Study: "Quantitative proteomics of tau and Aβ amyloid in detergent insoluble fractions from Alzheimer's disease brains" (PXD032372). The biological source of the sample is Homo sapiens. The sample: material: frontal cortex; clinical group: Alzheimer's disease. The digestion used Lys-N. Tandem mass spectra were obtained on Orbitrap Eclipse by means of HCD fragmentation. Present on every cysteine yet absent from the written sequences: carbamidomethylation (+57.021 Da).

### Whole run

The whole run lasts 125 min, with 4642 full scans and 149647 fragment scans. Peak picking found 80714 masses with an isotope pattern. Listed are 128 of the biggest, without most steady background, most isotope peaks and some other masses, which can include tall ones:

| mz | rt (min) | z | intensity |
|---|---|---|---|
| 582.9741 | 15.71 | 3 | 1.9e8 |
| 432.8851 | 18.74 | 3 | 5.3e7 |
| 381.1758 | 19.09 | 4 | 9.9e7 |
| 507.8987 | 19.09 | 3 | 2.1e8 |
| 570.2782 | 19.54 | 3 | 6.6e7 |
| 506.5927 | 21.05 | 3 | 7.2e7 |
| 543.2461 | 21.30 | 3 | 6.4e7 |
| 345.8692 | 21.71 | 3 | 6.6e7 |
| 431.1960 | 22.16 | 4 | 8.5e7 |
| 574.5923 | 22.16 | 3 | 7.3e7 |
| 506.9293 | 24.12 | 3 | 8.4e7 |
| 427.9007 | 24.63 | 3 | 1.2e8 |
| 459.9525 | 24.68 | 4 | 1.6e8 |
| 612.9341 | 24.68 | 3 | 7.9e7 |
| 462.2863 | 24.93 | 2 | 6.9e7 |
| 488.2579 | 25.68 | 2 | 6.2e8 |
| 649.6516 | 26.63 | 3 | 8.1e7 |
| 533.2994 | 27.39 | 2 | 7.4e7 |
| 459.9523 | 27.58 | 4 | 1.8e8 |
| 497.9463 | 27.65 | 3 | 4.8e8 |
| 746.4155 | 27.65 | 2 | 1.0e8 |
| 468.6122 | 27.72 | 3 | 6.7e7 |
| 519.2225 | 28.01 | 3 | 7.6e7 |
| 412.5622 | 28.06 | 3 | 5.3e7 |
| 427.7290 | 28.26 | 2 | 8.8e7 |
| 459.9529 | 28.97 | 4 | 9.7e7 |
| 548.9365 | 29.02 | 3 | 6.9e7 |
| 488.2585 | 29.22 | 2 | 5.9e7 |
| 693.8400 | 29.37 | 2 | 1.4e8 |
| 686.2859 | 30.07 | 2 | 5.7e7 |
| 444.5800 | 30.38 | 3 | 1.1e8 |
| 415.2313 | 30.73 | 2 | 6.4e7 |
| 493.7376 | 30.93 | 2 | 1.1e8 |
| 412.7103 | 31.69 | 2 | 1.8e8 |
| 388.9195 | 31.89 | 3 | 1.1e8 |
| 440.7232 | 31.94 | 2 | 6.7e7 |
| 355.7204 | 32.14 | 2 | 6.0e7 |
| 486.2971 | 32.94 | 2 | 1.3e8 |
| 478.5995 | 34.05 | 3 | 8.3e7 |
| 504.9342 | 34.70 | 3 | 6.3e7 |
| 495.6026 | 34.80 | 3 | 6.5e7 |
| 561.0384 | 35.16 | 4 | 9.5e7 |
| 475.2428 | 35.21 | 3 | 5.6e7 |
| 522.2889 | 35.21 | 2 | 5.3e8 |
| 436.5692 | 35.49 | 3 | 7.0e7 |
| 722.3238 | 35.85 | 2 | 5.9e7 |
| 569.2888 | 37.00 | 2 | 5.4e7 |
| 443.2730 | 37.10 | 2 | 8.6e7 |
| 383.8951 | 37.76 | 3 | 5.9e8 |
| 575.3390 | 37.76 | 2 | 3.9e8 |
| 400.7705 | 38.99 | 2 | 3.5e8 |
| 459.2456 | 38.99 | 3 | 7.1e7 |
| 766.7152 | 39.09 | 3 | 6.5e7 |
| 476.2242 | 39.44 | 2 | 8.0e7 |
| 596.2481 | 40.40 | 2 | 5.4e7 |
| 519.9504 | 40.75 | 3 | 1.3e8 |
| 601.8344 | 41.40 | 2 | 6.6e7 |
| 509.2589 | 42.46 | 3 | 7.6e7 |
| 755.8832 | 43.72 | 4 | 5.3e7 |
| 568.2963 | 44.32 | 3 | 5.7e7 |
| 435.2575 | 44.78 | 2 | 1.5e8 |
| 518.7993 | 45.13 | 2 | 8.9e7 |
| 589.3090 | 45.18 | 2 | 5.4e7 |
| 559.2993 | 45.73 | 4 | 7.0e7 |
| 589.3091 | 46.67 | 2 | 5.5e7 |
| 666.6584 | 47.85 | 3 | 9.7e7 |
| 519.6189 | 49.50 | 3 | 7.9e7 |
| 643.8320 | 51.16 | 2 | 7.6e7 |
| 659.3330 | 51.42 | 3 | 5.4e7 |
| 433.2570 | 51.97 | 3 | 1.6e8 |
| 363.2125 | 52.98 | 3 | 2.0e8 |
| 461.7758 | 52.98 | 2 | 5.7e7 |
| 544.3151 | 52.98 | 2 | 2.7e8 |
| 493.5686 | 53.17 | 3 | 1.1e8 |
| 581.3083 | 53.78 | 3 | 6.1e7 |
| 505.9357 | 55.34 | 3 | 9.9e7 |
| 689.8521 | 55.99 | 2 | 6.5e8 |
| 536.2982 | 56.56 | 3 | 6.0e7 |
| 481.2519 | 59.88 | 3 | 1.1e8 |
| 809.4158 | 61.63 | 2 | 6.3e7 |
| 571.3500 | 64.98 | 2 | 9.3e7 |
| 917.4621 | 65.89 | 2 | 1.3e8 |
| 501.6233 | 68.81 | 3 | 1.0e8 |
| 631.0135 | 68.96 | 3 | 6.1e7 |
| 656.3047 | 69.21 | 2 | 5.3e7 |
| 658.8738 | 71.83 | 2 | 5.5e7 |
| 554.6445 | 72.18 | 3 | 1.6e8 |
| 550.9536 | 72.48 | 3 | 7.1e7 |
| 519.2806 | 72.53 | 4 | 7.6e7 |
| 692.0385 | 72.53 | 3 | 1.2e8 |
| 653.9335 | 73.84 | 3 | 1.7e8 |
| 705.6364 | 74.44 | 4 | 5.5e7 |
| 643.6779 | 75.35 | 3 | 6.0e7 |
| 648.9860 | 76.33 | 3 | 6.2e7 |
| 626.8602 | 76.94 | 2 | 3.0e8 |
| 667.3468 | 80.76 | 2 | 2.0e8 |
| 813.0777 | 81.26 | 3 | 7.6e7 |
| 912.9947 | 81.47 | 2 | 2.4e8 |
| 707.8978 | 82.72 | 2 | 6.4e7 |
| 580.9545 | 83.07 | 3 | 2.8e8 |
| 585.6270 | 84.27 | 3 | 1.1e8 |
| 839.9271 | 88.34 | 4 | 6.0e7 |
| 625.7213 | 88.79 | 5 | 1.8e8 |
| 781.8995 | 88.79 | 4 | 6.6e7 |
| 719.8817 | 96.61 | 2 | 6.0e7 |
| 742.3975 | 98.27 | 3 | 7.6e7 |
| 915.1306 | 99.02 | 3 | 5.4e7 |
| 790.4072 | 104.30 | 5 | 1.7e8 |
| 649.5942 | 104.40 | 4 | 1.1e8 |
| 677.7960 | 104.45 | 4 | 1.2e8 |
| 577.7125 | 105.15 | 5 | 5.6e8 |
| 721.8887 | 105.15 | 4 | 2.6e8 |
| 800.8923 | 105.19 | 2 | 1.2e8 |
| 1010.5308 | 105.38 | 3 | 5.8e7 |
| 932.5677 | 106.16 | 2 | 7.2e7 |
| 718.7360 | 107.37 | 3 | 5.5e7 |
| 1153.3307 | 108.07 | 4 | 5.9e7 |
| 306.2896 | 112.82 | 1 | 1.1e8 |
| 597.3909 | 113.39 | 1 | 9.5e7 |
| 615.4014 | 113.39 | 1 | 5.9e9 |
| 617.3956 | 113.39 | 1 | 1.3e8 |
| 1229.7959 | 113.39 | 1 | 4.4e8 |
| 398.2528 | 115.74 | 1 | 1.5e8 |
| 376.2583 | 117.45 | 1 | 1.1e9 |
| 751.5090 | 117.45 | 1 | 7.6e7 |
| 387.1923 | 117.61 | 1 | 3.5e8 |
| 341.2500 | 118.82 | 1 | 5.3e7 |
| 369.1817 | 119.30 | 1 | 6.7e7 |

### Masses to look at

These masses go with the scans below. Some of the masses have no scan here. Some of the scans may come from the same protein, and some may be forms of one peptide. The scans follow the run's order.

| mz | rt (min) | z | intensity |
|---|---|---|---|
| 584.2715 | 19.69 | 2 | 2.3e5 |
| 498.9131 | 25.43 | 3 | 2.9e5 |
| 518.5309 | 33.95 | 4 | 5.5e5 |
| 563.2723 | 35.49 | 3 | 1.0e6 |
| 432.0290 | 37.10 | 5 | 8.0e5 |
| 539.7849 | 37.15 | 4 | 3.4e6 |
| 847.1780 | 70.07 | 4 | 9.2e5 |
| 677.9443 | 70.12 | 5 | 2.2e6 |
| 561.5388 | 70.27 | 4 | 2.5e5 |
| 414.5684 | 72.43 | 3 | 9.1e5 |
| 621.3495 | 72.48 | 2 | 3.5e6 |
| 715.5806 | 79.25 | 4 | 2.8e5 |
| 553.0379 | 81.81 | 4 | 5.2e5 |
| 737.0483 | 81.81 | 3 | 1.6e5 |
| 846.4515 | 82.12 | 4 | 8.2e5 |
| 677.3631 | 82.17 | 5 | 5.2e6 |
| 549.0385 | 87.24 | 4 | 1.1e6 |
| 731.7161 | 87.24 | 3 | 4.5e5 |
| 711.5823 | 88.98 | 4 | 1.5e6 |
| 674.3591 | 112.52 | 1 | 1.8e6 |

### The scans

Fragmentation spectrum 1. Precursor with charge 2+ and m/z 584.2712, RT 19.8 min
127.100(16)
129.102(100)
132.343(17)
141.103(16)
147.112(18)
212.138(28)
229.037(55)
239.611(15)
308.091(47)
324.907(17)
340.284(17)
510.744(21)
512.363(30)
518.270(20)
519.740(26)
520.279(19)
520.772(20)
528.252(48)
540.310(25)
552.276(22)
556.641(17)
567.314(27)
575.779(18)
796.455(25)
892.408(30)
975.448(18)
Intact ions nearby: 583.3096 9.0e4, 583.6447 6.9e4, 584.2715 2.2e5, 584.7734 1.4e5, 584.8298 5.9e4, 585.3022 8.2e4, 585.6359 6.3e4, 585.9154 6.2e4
Assignments: [(308.091, "y2 +CE"), (892.408, "y7"), (518.270, "b4"), (510.744, "b8(2+)"), (975.448, "y8-CH4SO"), (212.138, "b2-CH4SO"), (796.455, "b7-CH4SO"), (552.276, "p-CH4SO(2+)")]
Top candidate: KM[+15.9949]LEKDVCE (prob. 90%)
From: Protein RUFY3 (RUFY3, Q7L099)

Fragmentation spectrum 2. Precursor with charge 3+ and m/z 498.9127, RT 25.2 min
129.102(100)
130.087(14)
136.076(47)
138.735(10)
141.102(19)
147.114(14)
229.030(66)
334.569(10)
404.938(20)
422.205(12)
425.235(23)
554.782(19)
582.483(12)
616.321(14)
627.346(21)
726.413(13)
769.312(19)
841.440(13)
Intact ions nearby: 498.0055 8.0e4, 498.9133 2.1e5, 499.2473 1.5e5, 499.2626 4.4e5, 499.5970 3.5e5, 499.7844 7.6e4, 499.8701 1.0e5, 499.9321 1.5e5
Assignments: [(147.114, "y1 +K"), (627.346, "y5"), (726.413, "y6 +V"), (841.440, "y7 +D"), (769.312, "b6"), (129.102, "y1-H2O"), (130.087, "y1-NH3"), (136.076, "Y immonium")]
Top candidate: KM[+15.9949]TNYDVEHTIK (prob. 90%)
From: Annexin A6 (ANXA6, P08133)

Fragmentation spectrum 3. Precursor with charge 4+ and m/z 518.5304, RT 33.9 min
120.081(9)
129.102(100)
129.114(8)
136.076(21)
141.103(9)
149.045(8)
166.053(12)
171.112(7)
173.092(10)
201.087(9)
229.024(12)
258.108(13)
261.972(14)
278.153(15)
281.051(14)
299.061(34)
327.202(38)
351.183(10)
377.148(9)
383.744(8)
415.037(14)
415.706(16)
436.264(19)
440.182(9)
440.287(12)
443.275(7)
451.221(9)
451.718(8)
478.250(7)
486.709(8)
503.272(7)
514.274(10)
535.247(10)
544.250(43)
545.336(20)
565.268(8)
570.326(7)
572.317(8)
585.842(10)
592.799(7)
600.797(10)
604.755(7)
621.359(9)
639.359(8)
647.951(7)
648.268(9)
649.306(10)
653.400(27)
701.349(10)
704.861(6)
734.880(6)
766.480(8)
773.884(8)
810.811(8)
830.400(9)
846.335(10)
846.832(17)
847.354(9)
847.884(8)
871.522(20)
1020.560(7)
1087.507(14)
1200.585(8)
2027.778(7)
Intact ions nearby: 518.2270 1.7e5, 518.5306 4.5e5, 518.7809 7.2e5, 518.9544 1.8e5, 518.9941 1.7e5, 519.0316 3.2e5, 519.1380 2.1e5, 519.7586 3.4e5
Assignments: [(545.336, "y5"), (871.522, "y8 +PTK"), (436.264, "y8(2+)"), (585.842, "y11(2+) +ADL"), (621.359, "y12(2+) +A"), (443.275, "b4"), (572.317, "b5 +E"), (701.349, "b6 +E"), (351.183, "b6(2+)"), (830.400, "b7 +E"), (415.706, "b7(2+)"), (451.221, "b8(2+) +A"), (1087.507, "b10 +AD"), (544.250, "b10(2+)"), (1200.585, "b11 +L"), (600.797, "b11(2+)"), (278.153, "b5-NH3(2+)"), (535.247, "b10-H2O(2+)"), (514.274, "p-NH3(4+)"), (258.108, "int. AAD"), (327.202, "int. PTK"), (440.287, "int. LPTK"), (653.400, "int. PTKPTK"), (129.114, "R immonium")]
Top candidate: KRSAEEEAADLPTKPTKIS (prob. 90%)
From: PEST proteolytic signal-containing nuclear protein (PCNP, Q8WW12)

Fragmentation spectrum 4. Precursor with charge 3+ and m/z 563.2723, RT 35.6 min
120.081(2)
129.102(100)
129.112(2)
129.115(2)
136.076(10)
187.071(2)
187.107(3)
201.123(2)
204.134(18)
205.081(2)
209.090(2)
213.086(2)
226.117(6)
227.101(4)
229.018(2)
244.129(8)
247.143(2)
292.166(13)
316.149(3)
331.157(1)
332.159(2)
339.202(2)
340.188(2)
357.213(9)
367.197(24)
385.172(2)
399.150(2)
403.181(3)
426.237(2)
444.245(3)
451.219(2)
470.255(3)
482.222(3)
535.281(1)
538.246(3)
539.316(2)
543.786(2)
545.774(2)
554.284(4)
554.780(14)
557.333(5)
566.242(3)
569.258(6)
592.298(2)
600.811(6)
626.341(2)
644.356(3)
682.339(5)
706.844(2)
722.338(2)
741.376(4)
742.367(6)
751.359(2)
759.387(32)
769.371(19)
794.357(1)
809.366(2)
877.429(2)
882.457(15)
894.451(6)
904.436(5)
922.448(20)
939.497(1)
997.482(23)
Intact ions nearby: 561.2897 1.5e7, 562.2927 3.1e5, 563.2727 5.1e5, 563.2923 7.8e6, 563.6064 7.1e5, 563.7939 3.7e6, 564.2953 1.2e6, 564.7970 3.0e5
Assignments: [(205.081, "y2 +DA"), (939.497, "b9"), (470.255, "b9(2+)"), (543.786, "b10(2+) +F"), (600.811, "b11(2+) +N"), (706.844, "b13(2+) +PD"), (742.367, "b14(2+) +A"), (187.071, "y2-H2O"), (592.298, "b11-NH3(2+)"), (120.081, "F immonium"), (129.112, "R immonium")]
Top candidate: KGTVRPANDFNPDADA (prob. 90%)
From: Annexin A6 (ANXA6, P08133)
Likely interfering peptide: KDISLSDYKG/2 at m/z 563.29, with y2 204.134, b2 244.129, b3 357.213, y3 367.197, b4 444.245, y4 482.222, y5 569.258, b6 644.356, y6 682.339, b7 759.387, y7 769.371, y8 882.457, b8 922.448, y9 997.482

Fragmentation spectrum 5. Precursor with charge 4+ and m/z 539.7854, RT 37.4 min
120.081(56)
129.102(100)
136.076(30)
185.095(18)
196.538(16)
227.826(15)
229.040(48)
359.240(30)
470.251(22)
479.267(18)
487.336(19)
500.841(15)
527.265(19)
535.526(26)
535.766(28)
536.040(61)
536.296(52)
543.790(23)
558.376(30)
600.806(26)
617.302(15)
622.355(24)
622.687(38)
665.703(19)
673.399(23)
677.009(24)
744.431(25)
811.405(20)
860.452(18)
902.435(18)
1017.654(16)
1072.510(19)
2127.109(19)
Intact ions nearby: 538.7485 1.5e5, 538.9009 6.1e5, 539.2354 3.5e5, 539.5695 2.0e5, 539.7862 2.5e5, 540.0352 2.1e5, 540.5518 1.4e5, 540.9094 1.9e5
Against scan 4, this peptide measures about 468.32 Da heavier. The peaks in common include that scan's b9(2+), b10(2+) and b11(2+). Moved by the same mass: that scan's y2 to 673.399 (y6 here).
Assignments: [(359.240, "y3 +ALR"), (487.336, "y4 +K"), (558.376, "y5 +A"), (673.399, "y6 +D"), (744.431, "y7 +A"), (470.251, "b9(2+)"), (543.790, "b10(2+) +F"), (600.806, "b11(2+) +N"), (527.265, "y10-NH3(2+)"), (622.355, "b6-NH3"), (535.526, "p-NH3(4+)"), (120.081, "F immonium")]
Top candidate: KGTVRPANDFNPDADAKALR (prob. 90%)
From: Annexin A6 (ANXA6, P08133)

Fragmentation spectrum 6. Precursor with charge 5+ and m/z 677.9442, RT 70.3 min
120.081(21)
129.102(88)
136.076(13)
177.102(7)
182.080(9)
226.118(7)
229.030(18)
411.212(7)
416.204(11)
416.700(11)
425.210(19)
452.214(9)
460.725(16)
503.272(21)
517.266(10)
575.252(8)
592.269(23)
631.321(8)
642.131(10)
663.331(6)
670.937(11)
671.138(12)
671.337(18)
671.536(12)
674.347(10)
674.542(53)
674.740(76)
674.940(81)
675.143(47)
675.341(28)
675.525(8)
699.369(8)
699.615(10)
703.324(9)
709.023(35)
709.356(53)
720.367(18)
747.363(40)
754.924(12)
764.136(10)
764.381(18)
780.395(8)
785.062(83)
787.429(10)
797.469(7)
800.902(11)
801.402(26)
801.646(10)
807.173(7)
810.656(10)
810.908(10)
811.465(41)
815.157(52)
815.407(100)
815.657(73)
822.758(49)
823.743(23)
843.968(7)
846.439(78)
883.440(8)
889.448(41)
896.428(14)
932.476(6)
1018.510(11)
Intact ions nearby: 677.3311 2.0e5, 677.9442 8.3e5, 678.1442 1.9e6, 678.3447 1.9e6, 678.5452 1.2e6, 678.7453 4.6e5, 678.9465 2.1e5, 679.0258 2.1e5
Assignments: [(182.080, "y1 +Y"), (671.337, "y16(3+)"), (709.023, "y17(3+) +I"), (747.363, "y18(3+) +D"), (785.062, "y19(3+) +L"), (822.758, "y20(3+) +I"), (846.439, "y21(3+) +A"), (889.448, "y22(3+) +E"), (1018.510, "y26(3+)"), (592.269, "b6"), (720.367, "b7 +K"), (425.210, "b8(2+) +E"), (460.725, "b9(2+) +A"), (517.266, "b10(2+) +I"), (631.321, "b12(2+) +LD"), (575.252, "b6-NH3"), (416.204, "b8-H2O(2+)"), (416.700, "b8-NH3(2+)"), (452.214, "b9-NH3(2+)"), (674.347, "p-H2O(5+)"), (674.542, "p-NH3(5+)"), (120.081, "F immonium"), (136.076, "Y immonium"), (674.740, "p-NH3(5+) isotope"), (674.940, "p-NH3(5+) 2nd isotope"), (675.143, "p-NH3(5+) 3rd isotope"), (709.356, "y17(3+) isotope")]
Top candidate: KGFGSDKEAILDIITSRSNRQRQEVCQSY (prob. 90%)
From: Annexin A6 (ANXA6, P08133)

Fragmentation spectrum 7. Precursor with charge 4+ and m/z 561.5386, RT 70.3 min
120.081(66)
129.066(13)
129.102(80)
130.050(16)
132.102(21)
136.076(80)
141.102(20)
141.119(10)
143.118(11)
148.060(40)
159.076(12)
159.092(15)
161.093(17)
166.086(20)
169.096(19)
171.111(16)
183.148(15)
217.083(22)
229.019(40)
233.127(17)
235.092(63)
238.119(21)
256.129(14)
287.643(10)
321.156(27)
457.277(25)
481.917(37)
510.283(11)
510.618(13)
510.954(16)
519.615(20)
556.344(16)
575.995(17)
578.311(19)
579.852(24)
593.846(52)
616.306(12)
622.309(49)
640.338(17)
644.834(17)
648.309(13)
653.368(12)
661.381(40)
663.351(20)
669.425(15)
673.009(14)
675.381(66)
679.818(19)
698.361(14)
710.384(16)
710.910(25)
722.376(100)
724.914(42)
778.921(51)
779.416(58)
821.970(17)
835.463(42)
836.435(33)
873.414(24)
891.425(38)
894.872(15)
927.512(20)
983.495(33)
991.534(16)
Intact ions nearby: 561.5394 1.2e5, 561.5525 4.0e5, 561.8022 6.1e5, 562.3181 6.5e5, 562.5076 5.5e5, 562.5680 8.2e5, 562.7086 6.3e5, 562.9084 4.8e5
Assignments: [(779.416, "y6"), (836.435, "y7 +G"), (983.495, "y8 +F"), (622.309, "y10(2+) +PY"), (679.818, "y11(2+) +D"), (457.277, "b5"), (556.344, "b6 +V"), (669.425, "b7 +L"), (141.102, "b3-H2O(2+)"), (120.081, "F immonium"), (136.076, "Y immonium")]
Top candidate: KAVSAVLESDPYFGFEEAKR (prob. 90%)
From: 4'-phosphopantetheine phosphatase (PANK4, Q9NVE7)

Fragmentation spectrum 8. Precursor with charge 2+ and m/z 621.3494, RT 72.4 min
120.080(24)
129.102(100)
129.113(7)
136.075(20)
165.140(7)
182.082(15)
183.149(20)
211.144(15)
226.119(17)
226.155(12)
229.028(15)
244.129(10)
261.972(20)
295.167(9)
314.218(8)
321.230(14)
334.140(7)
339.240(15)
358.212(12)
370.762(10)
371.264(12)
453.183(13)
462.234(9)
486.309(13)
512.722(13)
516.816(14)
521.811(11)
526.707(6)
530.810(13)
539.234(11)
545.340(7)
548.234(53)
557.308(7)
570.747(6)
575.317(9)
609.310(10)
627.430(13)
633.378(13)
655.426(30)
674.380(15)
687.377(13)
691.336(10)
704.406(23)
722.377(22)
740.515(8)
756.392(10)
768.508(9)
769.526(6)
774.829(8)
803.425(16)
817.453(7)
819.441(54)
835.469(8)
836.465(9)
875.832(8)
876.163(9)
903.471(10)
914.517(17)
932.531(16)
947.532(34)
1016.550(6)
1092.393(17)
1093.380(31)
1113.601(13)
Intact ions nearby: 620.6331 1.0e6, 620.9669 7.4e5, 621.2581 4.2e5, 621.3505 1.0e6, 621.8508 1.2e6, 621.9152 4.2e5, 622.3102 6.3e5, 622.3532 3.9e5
Assignments: [(182.082, "y1 +Y"), (295.167, "y2 +L"), (756.392, "y6"), (903.471, "y7 +F"), (1016.550, "y8 +L"), (1113.601, "y9 +P"), (557.308, "y9(2+)"), (226.155, "b2 +KP"), (339.240, "b3 +L"), (486.309, "b4 +F"), (633.378, "b5 +F"), (704.406, "b6 +A"), (819.441, "b7 +D"), (947.532, "b8 +K"), (530.810, "b9(2+) +L"), (321.230, "b3-H2O"), (521.811, "b9-H2O(2+)"), (334.140, "int. FAD"), (358.212, "int. PLF"), (462.234, "int. FADK"), (120.080, "F immonium"), (136.075, "Y immonium")]
Top candidate: KPLFFADKLY (prob. 99%)
From: Annexin A6 (ANXA6, P08133)

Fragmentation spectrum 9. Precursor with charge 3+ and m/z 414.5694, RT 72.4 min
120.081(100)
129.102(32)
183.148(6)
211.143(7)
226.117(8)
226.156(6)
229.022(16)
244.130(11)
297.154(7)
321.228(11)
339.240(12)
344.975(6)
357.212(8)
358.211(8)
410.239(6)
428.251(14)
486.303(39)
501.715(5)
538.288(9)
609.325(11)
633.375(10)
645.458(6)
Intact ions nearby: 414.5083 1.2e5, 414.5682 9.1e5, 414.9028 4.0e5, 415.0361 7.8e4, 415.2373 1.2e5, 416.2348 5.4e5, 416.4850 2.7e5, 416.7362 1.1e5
Same neutral mass as scan 8, in a different charge state and at about the same time. Shared peaks include that scan's b2, b3, b4 and b5.
Assignments: [(538.288, "y4"), (609.325, "y5 +A"), (226.156, "b2 +KP"), (339.240, "b3 +L"), (486.303, "b4 +F"), (633.375, "b5 +F"), (321.228, "b3-H2O"), (183.148, "int. PL-CO"), (211.143, "int. PL"), (244.130, "int. DK"), (357.212, "int. DKL"), (358.211, "int. PLF"), (428.251, "int. ADKL"), (120.081, "F immonium")]
Top candidate: KPLFFADKLY (prob. 99%)
From: Annexin A6 (ANXA6, P08133)

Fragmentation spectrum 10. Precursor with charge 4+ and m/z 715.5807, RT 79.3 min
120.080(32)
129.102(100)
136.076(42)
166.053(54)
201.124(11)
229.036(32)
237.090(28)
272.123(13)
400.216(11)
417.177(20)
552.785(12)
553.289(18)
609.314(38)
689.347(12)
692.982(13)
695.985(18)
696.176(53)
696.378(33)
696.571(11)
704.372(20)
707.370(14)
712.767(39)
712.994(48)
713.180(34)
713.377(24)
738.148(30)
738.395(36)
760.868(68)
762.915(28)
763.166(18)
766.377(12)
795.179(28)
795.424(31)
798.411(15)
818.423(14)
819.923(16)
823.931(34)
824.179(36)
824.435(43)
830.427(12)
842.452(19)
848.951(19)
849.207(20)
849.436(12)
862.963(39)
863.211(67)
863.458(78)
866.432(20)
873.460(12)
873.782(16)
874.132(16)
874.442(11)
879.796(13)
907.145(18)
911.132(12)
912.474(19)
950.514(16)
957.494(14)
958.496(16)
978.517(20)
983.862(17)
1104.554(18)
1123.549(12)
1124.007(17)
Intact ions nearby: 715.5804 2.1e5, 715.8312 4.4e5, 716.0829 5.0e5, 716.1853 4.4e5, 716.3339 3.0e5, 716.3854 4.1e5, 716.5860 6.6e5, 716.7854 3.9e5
Assignments: [(166.053, "y1 +M[+15.9949]"), (237.090, "y2 +A"), (842.452, "b7"), (957.494, "b8 +D"), (1104.554, "b9 +F"), (552.785, "b9(2+)"), (760.868, "b13(2+)"), (866.432, "b15(2+) +PN"), (120.080, "F immonium"), (136.076, "Y immonium"), (958.496, "b8 isotope")]
Top candidate: KYRGSIHDFPGFDPNQDAEALYTAM[+15.9949] (prob. 90%)
From: Annexin A6 (ANXA6, P08133)

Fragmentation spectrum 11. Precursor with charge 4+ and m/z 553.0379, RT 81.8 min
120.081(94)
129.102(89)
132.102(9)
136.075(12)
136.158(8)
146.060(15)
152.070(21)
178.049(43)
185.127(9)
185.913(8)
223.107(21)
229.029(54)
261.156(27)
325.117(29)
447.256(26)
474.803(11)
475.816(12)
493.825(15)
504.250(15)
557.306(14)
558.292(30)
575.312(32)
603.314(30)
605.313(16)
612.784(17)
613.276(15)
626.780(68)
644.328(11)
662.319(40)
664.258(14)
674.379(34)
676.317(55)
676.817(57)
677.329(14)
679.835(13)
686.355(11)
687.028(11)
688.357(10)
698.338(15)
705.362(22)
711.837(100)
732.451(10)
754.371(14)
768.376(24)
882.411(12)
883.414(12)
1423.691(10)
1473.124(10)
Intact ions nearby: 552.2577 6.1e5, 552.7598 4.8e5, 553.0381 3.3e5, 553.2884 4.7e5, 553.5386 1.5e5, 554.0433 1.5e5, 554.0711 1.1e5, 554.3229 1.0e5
Assignments: [(261.156, "y2 +KN"), (447.256, "y4 +SV"), (575.312, "y5 +Q"), (674.379, "y6 +V"), (664.258, "b6"), (626.780, "b11(2+)"), (676.317, "b12(2+) +V"), (711.837, "b13(2+) +A"), (768.376, "b14(2+) +I"), (557.306, "y5-H2O"), (558.292, "y5-NH3"), (185.127, "int. AI"), (120.081, "F immonium"), (676.817, "b12(2+) isotope")]
Top candidate: KEM[+15.9949]SGDVRDAFVAIVQSVKN (prob. 90%)
From: Annexin A6 (ANXA6, P08133)

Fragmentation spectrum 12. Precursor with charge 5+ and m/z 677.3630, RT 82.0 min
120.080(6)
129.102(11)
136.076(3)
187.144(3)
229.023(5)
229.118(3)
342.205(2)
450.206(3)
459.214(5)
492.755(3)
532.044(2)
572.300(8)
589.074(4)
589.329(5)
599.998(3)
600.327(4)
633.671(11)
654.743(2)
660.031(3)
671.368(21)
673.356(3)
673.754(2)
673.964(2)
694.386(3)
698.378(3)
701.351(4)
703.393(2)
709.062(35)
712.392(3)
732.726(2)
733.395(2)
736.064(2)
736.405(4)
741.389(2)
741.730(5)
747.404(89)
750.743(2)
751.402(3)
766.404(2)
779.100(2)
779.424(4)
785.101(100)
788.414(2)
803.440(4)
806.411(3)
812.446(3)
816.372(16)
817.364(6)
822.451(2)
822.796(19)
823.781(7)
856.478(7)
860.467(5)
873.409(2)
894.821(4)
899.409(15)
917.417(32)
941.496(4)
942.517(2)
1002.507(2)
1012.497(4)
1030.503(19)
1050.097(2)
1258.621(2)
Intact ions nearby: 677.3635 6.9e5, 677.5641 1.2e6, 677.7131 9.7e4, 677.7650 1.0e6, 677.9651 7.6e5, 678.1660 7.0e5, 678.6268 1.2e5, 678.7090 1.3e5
Assignments: [(599.998, "y14(3+)"), (633.671, "y15(3+) +T"), (671.368, "y16(3+) +I"), (709.062, "y17(3+) +I"), (747.404, "y18(3+) +D"), (785.101, "y19(3+) +I"), (822.796, "y20(3+) +I"), (856.478, "y21(3+) +T"), (894.821, "y22(3+) +D"), (572.300, "b6"), (701.351, "b7 +E"), (816.372, "b8 +D"), (917.417, "b9 +T"), (459.214, "b9(2+)"), (1030.503, "b10 +I"), (1258.621, "b12 +ID"), (822.451, "y13-NH3(2+)"), (941.496, "y15-NH3(2+)"), (899.409, "b9-H2O"), (450.206, "b9-H2O(2+)"), (1012.497, "b10-H2O"), (673.356, "a7"), (1002.507, "a10"), (673.754, "p-H2O(5+)"), (673.964, "p-NH3(5+)"), (229.118, "int. ID"), (342.205, "int. IID"), (120.080, "F immonium"), (600.327, "y14(3+) isotope")]
Top candidate: KGLGTDEDTIIDIITHRSNVQRQQIRQTF (prob. 90%)
From: Annexin A6 (ANXA6, P08133)

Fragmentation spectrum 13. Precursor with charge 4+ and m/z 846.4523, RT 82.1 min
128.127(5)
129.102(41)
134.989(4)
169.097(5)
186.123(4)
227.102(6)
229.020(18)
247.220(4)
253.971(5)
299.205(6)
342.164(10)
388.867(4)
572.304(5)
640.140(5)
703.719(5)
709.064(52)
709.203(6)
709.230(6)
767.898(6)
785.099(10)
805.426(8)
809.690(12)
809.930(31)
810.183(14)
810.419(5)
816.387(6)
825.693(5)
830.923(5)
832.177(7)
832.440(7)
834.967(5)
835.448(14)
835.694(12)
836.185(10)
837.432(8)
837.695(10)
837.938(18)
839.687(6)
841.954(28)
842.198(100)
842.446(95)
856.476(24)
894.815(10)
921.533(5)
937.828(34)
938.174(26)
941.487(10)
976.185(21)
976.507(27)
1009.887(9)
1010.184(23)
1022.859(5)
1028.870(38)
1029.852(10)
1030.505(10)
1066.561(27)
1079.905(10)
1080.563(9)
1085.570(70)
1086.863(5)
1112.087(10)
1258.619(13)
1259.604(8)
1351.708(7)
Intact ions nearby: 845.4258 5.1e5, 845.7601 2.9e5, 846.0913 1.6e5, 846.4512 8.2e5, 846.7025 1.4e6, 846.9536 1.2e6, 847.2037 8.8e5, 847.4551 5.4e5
Same neutral mass as scan 12, at another charge and at about the same time. The peaks in common include that scan's b6, b10, b12, y17(3+), y19(3+), y21(3+) and y22(3+).
Assignments: [(709.064, "y17(3+)"), (785.099, "y19(3+) +ID"), (856.476, "y21(3+) +TI"), (894.815, "y22(3+) +D"), (937.828, "y23(3+) +E"), (976.185, "y24(3+) +D"), (1028.870, "y26(3+) +GT"), (1066.561, "y27(3+) +L"), (1085.570, "y28(3+) +G"), (186.123, "b2 +KG"), (299.205, "b3 +L"), (572.304, "b6 +GTD"), (1030.505, "b10"), (1258.619, "b12 +ID"), (941.487, "y15-NH3(2+)"), (1112.087, "y18-NH3(2+)"), (169.097, "b2-NH3"), (1351.708, "b24-NH3(2+)"), (841.954, "p-H2O(4+)"), (842.198, "p-NH3(4+)"), (842.446, "p-NH3(4+) isotope")]
Top candidate: KGLGTDEDTIIDIITHRSNVQRQQIRQTF (prob. 90%)
From: Annexin A6 (ANXA6, P08133)

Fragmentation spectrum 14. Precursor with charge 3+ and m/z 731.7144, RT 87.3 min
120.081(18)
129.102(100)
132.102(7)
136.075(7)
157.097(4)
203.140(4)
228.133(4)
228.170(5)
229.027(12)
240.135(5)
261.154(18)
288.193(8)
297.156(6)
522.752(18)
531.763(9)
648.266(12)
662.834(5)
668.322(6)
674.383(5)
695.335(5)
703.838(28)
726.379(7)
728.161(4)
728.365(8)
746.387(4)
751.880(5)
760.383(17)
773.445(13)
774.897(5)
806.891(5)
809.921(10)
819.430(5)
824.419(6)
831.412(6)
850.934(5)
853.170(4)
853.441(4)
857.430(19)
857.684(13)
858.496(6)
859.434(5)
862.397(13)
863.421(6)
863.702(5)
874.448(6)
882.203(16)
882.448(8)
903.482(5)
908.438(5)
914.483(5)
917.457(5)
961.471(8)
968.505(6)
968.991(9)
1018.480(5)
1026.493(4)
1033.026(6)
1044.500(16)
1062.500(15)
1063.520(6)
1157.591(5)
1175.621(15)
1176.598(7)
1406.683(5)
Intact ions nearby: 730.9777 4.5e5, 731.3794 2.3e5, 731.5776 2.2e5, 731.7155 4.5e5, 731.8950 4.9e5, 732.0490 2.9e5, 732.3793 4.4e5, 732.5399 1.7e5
Relative to scan 11, the neutral mass is about 16.00 Da lighter. Shared peaks include that scan's y2 and y6. Moved by the same mass, divided by the ion's charge: that scan's b6 to 648.266, b12(2+) to 668.322, b13(2+) to 703.838, b14(2+) to 760.383.
Assignments: [(261.154, "y2 +KN"), (674.383, "y6"), (858.496, "y8 +AI"), (773.445, "y14(2+)"), (968.505, "y18(2+)"), (1033.026, "y19(2+) +E"), (648.266, "b6"), (1018.480, "b9 +VRD"), (668.322, "b12(2+) +AFV"), (1406.683, "b13 +A"), (703.838, "b13(2+)"), (760.383, "b14(2+) +I"), (809.921, "b15(2+) +V"), (917.457, "b17(2+) +QS"), (240.135, "b2-H2O"), (695.335, "b13-NH3(2+)"), (751.880, "b14-NH3(2+)"), (120.081, "F immonium")]
Top candidate: KEMSGDVRDAFVAIVQSVKN (prob. 99%)
From: Annexin A6 (ANXA6, P08133)

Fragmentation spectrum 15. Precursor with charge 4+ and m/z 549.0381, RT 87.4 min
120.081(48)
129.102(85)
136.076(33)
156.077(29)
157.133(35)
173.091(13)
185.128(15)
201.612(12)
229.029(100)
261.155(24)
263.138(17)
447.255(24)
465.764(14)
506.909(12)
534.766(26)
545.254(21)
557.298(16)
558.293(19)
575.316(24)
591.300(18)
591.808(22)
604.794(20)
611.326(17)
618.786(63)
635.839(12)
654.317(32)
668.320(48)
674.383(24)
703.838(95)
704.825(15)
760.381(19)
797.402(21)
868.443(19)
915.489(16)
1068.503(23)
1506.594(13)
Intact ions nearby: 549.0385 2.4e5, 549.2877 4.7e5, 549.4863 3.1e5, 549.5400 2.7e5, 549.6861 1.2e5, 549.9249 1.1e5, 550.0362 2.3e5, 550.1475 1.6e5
The same neutral mass as scan 14, in a different charge state and at about the same time. The peaks in common include that scan's b12(2+), b13(2+), b14(2+), y2 and y6.
Assignments: [(261.155, "y2 +KN"), (447.255, "y4 +SV"), (575.316, "y5 +Q"), (674.383, "y6 +V"), (545.254, "b10(2+)"), (618.786, "b11(2+) +F"), (668.320, "b12(2+) +V"), (703.838, "b13(2+) +A"), (760.381, "b14(2+) +I"), (557.298, "y5-H2O"), (558.293, "y5-NH3"), (157.133, "int. AI-CO"), (185.128, "int. AI"), (120.081, "F immonium")]
Top candidate: KEMSGDVRDAFVAIVQSVKN (prob. 90%)
From: Annexin A6 (ANXA6, P08133)

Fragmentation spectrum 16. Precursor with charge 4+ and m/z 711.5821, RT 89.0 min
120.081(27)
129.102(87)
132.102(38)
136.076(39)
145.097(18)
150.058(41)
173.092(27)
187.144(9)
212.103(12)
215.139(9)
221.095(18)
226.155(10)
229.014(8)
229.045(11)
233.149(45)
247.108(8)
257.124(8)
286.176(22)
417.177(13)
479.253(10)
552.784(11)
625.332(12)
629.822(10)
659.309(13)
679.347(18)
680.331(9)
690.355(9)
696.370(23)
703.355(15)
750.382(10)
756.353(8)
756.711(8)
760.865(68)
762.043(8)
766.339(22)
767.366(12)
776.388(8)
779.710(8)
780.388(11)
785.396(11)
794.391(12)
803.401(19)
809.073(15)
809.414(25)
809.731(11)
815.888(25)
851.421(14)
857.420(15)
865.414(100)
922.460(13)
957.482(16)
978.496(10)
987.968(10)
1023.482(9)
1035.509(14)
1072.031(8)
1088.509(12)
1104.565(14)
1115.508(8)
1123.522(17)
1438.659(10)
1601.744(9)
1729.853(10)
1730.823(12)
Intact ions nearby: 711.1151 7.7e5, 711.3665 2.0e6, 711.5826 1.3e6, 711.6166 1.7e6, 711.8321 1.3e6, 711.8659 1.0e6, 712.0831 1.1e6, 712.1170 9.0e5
Against scan 10, the neutral mass is about 15.99 Da lighter. The peaks in common include scan 10's b8, b9, b9(2+) and b13(2+). Shifted by that mass: that scan's y1 to 150.058, y2 to 221.095.
Assignments: [(150.058, "y1 +M"), (221.095, "y2 +A"), (957.482, "b8"), (479.253, "b8(2+)"), (1104.565, "b9 +F"), (552.784, "b9(2+)"), (629.822, "b11(2+) +PG"), (703.355, "b12(2+) +F"), (760.865, "b13(2+) +D"), (987.968, "b17(2+)"), (1023.482, "b18(2+) +A"), (1123.522, "b20(2+) +EA"), (857.420, "b15-H2O(2+)"), (417.177, "int. DFPG"), (120.081, "F immonium"), (136.076, "Y immonium")]
Top candidate: KYRGSIHDFPGFDPNQDAEALYTAM (prob. 90%)
From: Annexin A6 (ANXA6, P08133)

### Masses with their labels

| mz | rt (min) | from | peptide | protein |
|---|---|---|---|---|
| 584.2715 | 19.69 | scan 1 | KM[+15.9949]LEKDVCE | RUFY3 |
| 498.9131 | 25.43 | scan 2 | KM[+15.9949]TNYDVEHTIK | ANXA6 |
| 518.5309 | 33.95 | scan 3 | KRSAEEEAADLPTKPTKIS | PCNP |
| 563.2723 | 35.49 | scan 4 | KGTVRPANDFNPDADA | ANXA6 |
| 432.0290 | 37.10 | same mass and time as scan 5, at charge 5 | KGTVRPANDFNPDADAKALR | ANXA6 |
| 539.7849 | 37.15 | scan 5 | KGTVRPANDFNPDADAKALR | ANXA6 |
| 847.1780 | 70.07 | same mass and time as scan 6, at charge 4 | KGFGSDKEAILDIITSRSNRQRQEVCQSY | ANXA6 |
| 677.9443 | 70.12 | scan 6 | KGFGSDKEAILDIITSRSNRQRQEVCQSY | ANXA6 |
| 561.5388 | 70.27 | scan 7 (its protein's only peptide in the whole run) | KAVSAVLESDPYFGFEEAKR | PANK4 (rests on one peptide) |
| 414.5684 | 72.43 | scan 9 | KPLFFADKLY | ANXA6 |
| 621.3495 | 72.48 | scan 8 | KPLFFADKLY | ANXA6 |
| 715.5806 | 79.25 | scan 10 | KYRGSIHDFPGFDPNQDAEALYTAM[+15.9949] | ANXA6 |
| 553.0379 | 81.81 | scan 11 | KEM[+15.9949]SGDVRDAFVAIVQSVKN | ANXA6 |
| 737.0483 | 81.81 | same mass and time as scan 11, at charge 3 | KEM[+15.9949]SGDVRDAFVAIVQSVKN | ANXA6 |
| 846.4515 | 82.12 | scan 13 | KGLGTDEDTIIDIITHRSNVQRQQIRQTF | ANXA6 |
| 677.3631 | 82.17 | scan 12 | KGLGTDEDTIIDIITHRSNVQRQQIRQTF | ANXA6 |
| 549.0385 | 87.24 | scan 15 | KEMSGDVRDAFVAIVQSVKN | ANXA6 |
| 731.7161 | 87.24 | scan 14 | KEMSGDVRDAFVAIVQSVKN | ANXA6 |
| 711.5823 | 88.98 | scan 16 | KYRGSIHDFPGFDPNQDAEALYTAM | ANXA6 |
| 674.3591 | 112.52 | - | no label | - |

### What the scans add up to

- Scans 2, 4, 5, 6, 8, 9, 10, 11, 12, 13, 14, 15 and 16: 8 peptides of Annexin A6 (ANXA6, P08133). These scans cover residues 9-62, 354-373, 377-405 and 568-609 of its 673 residues.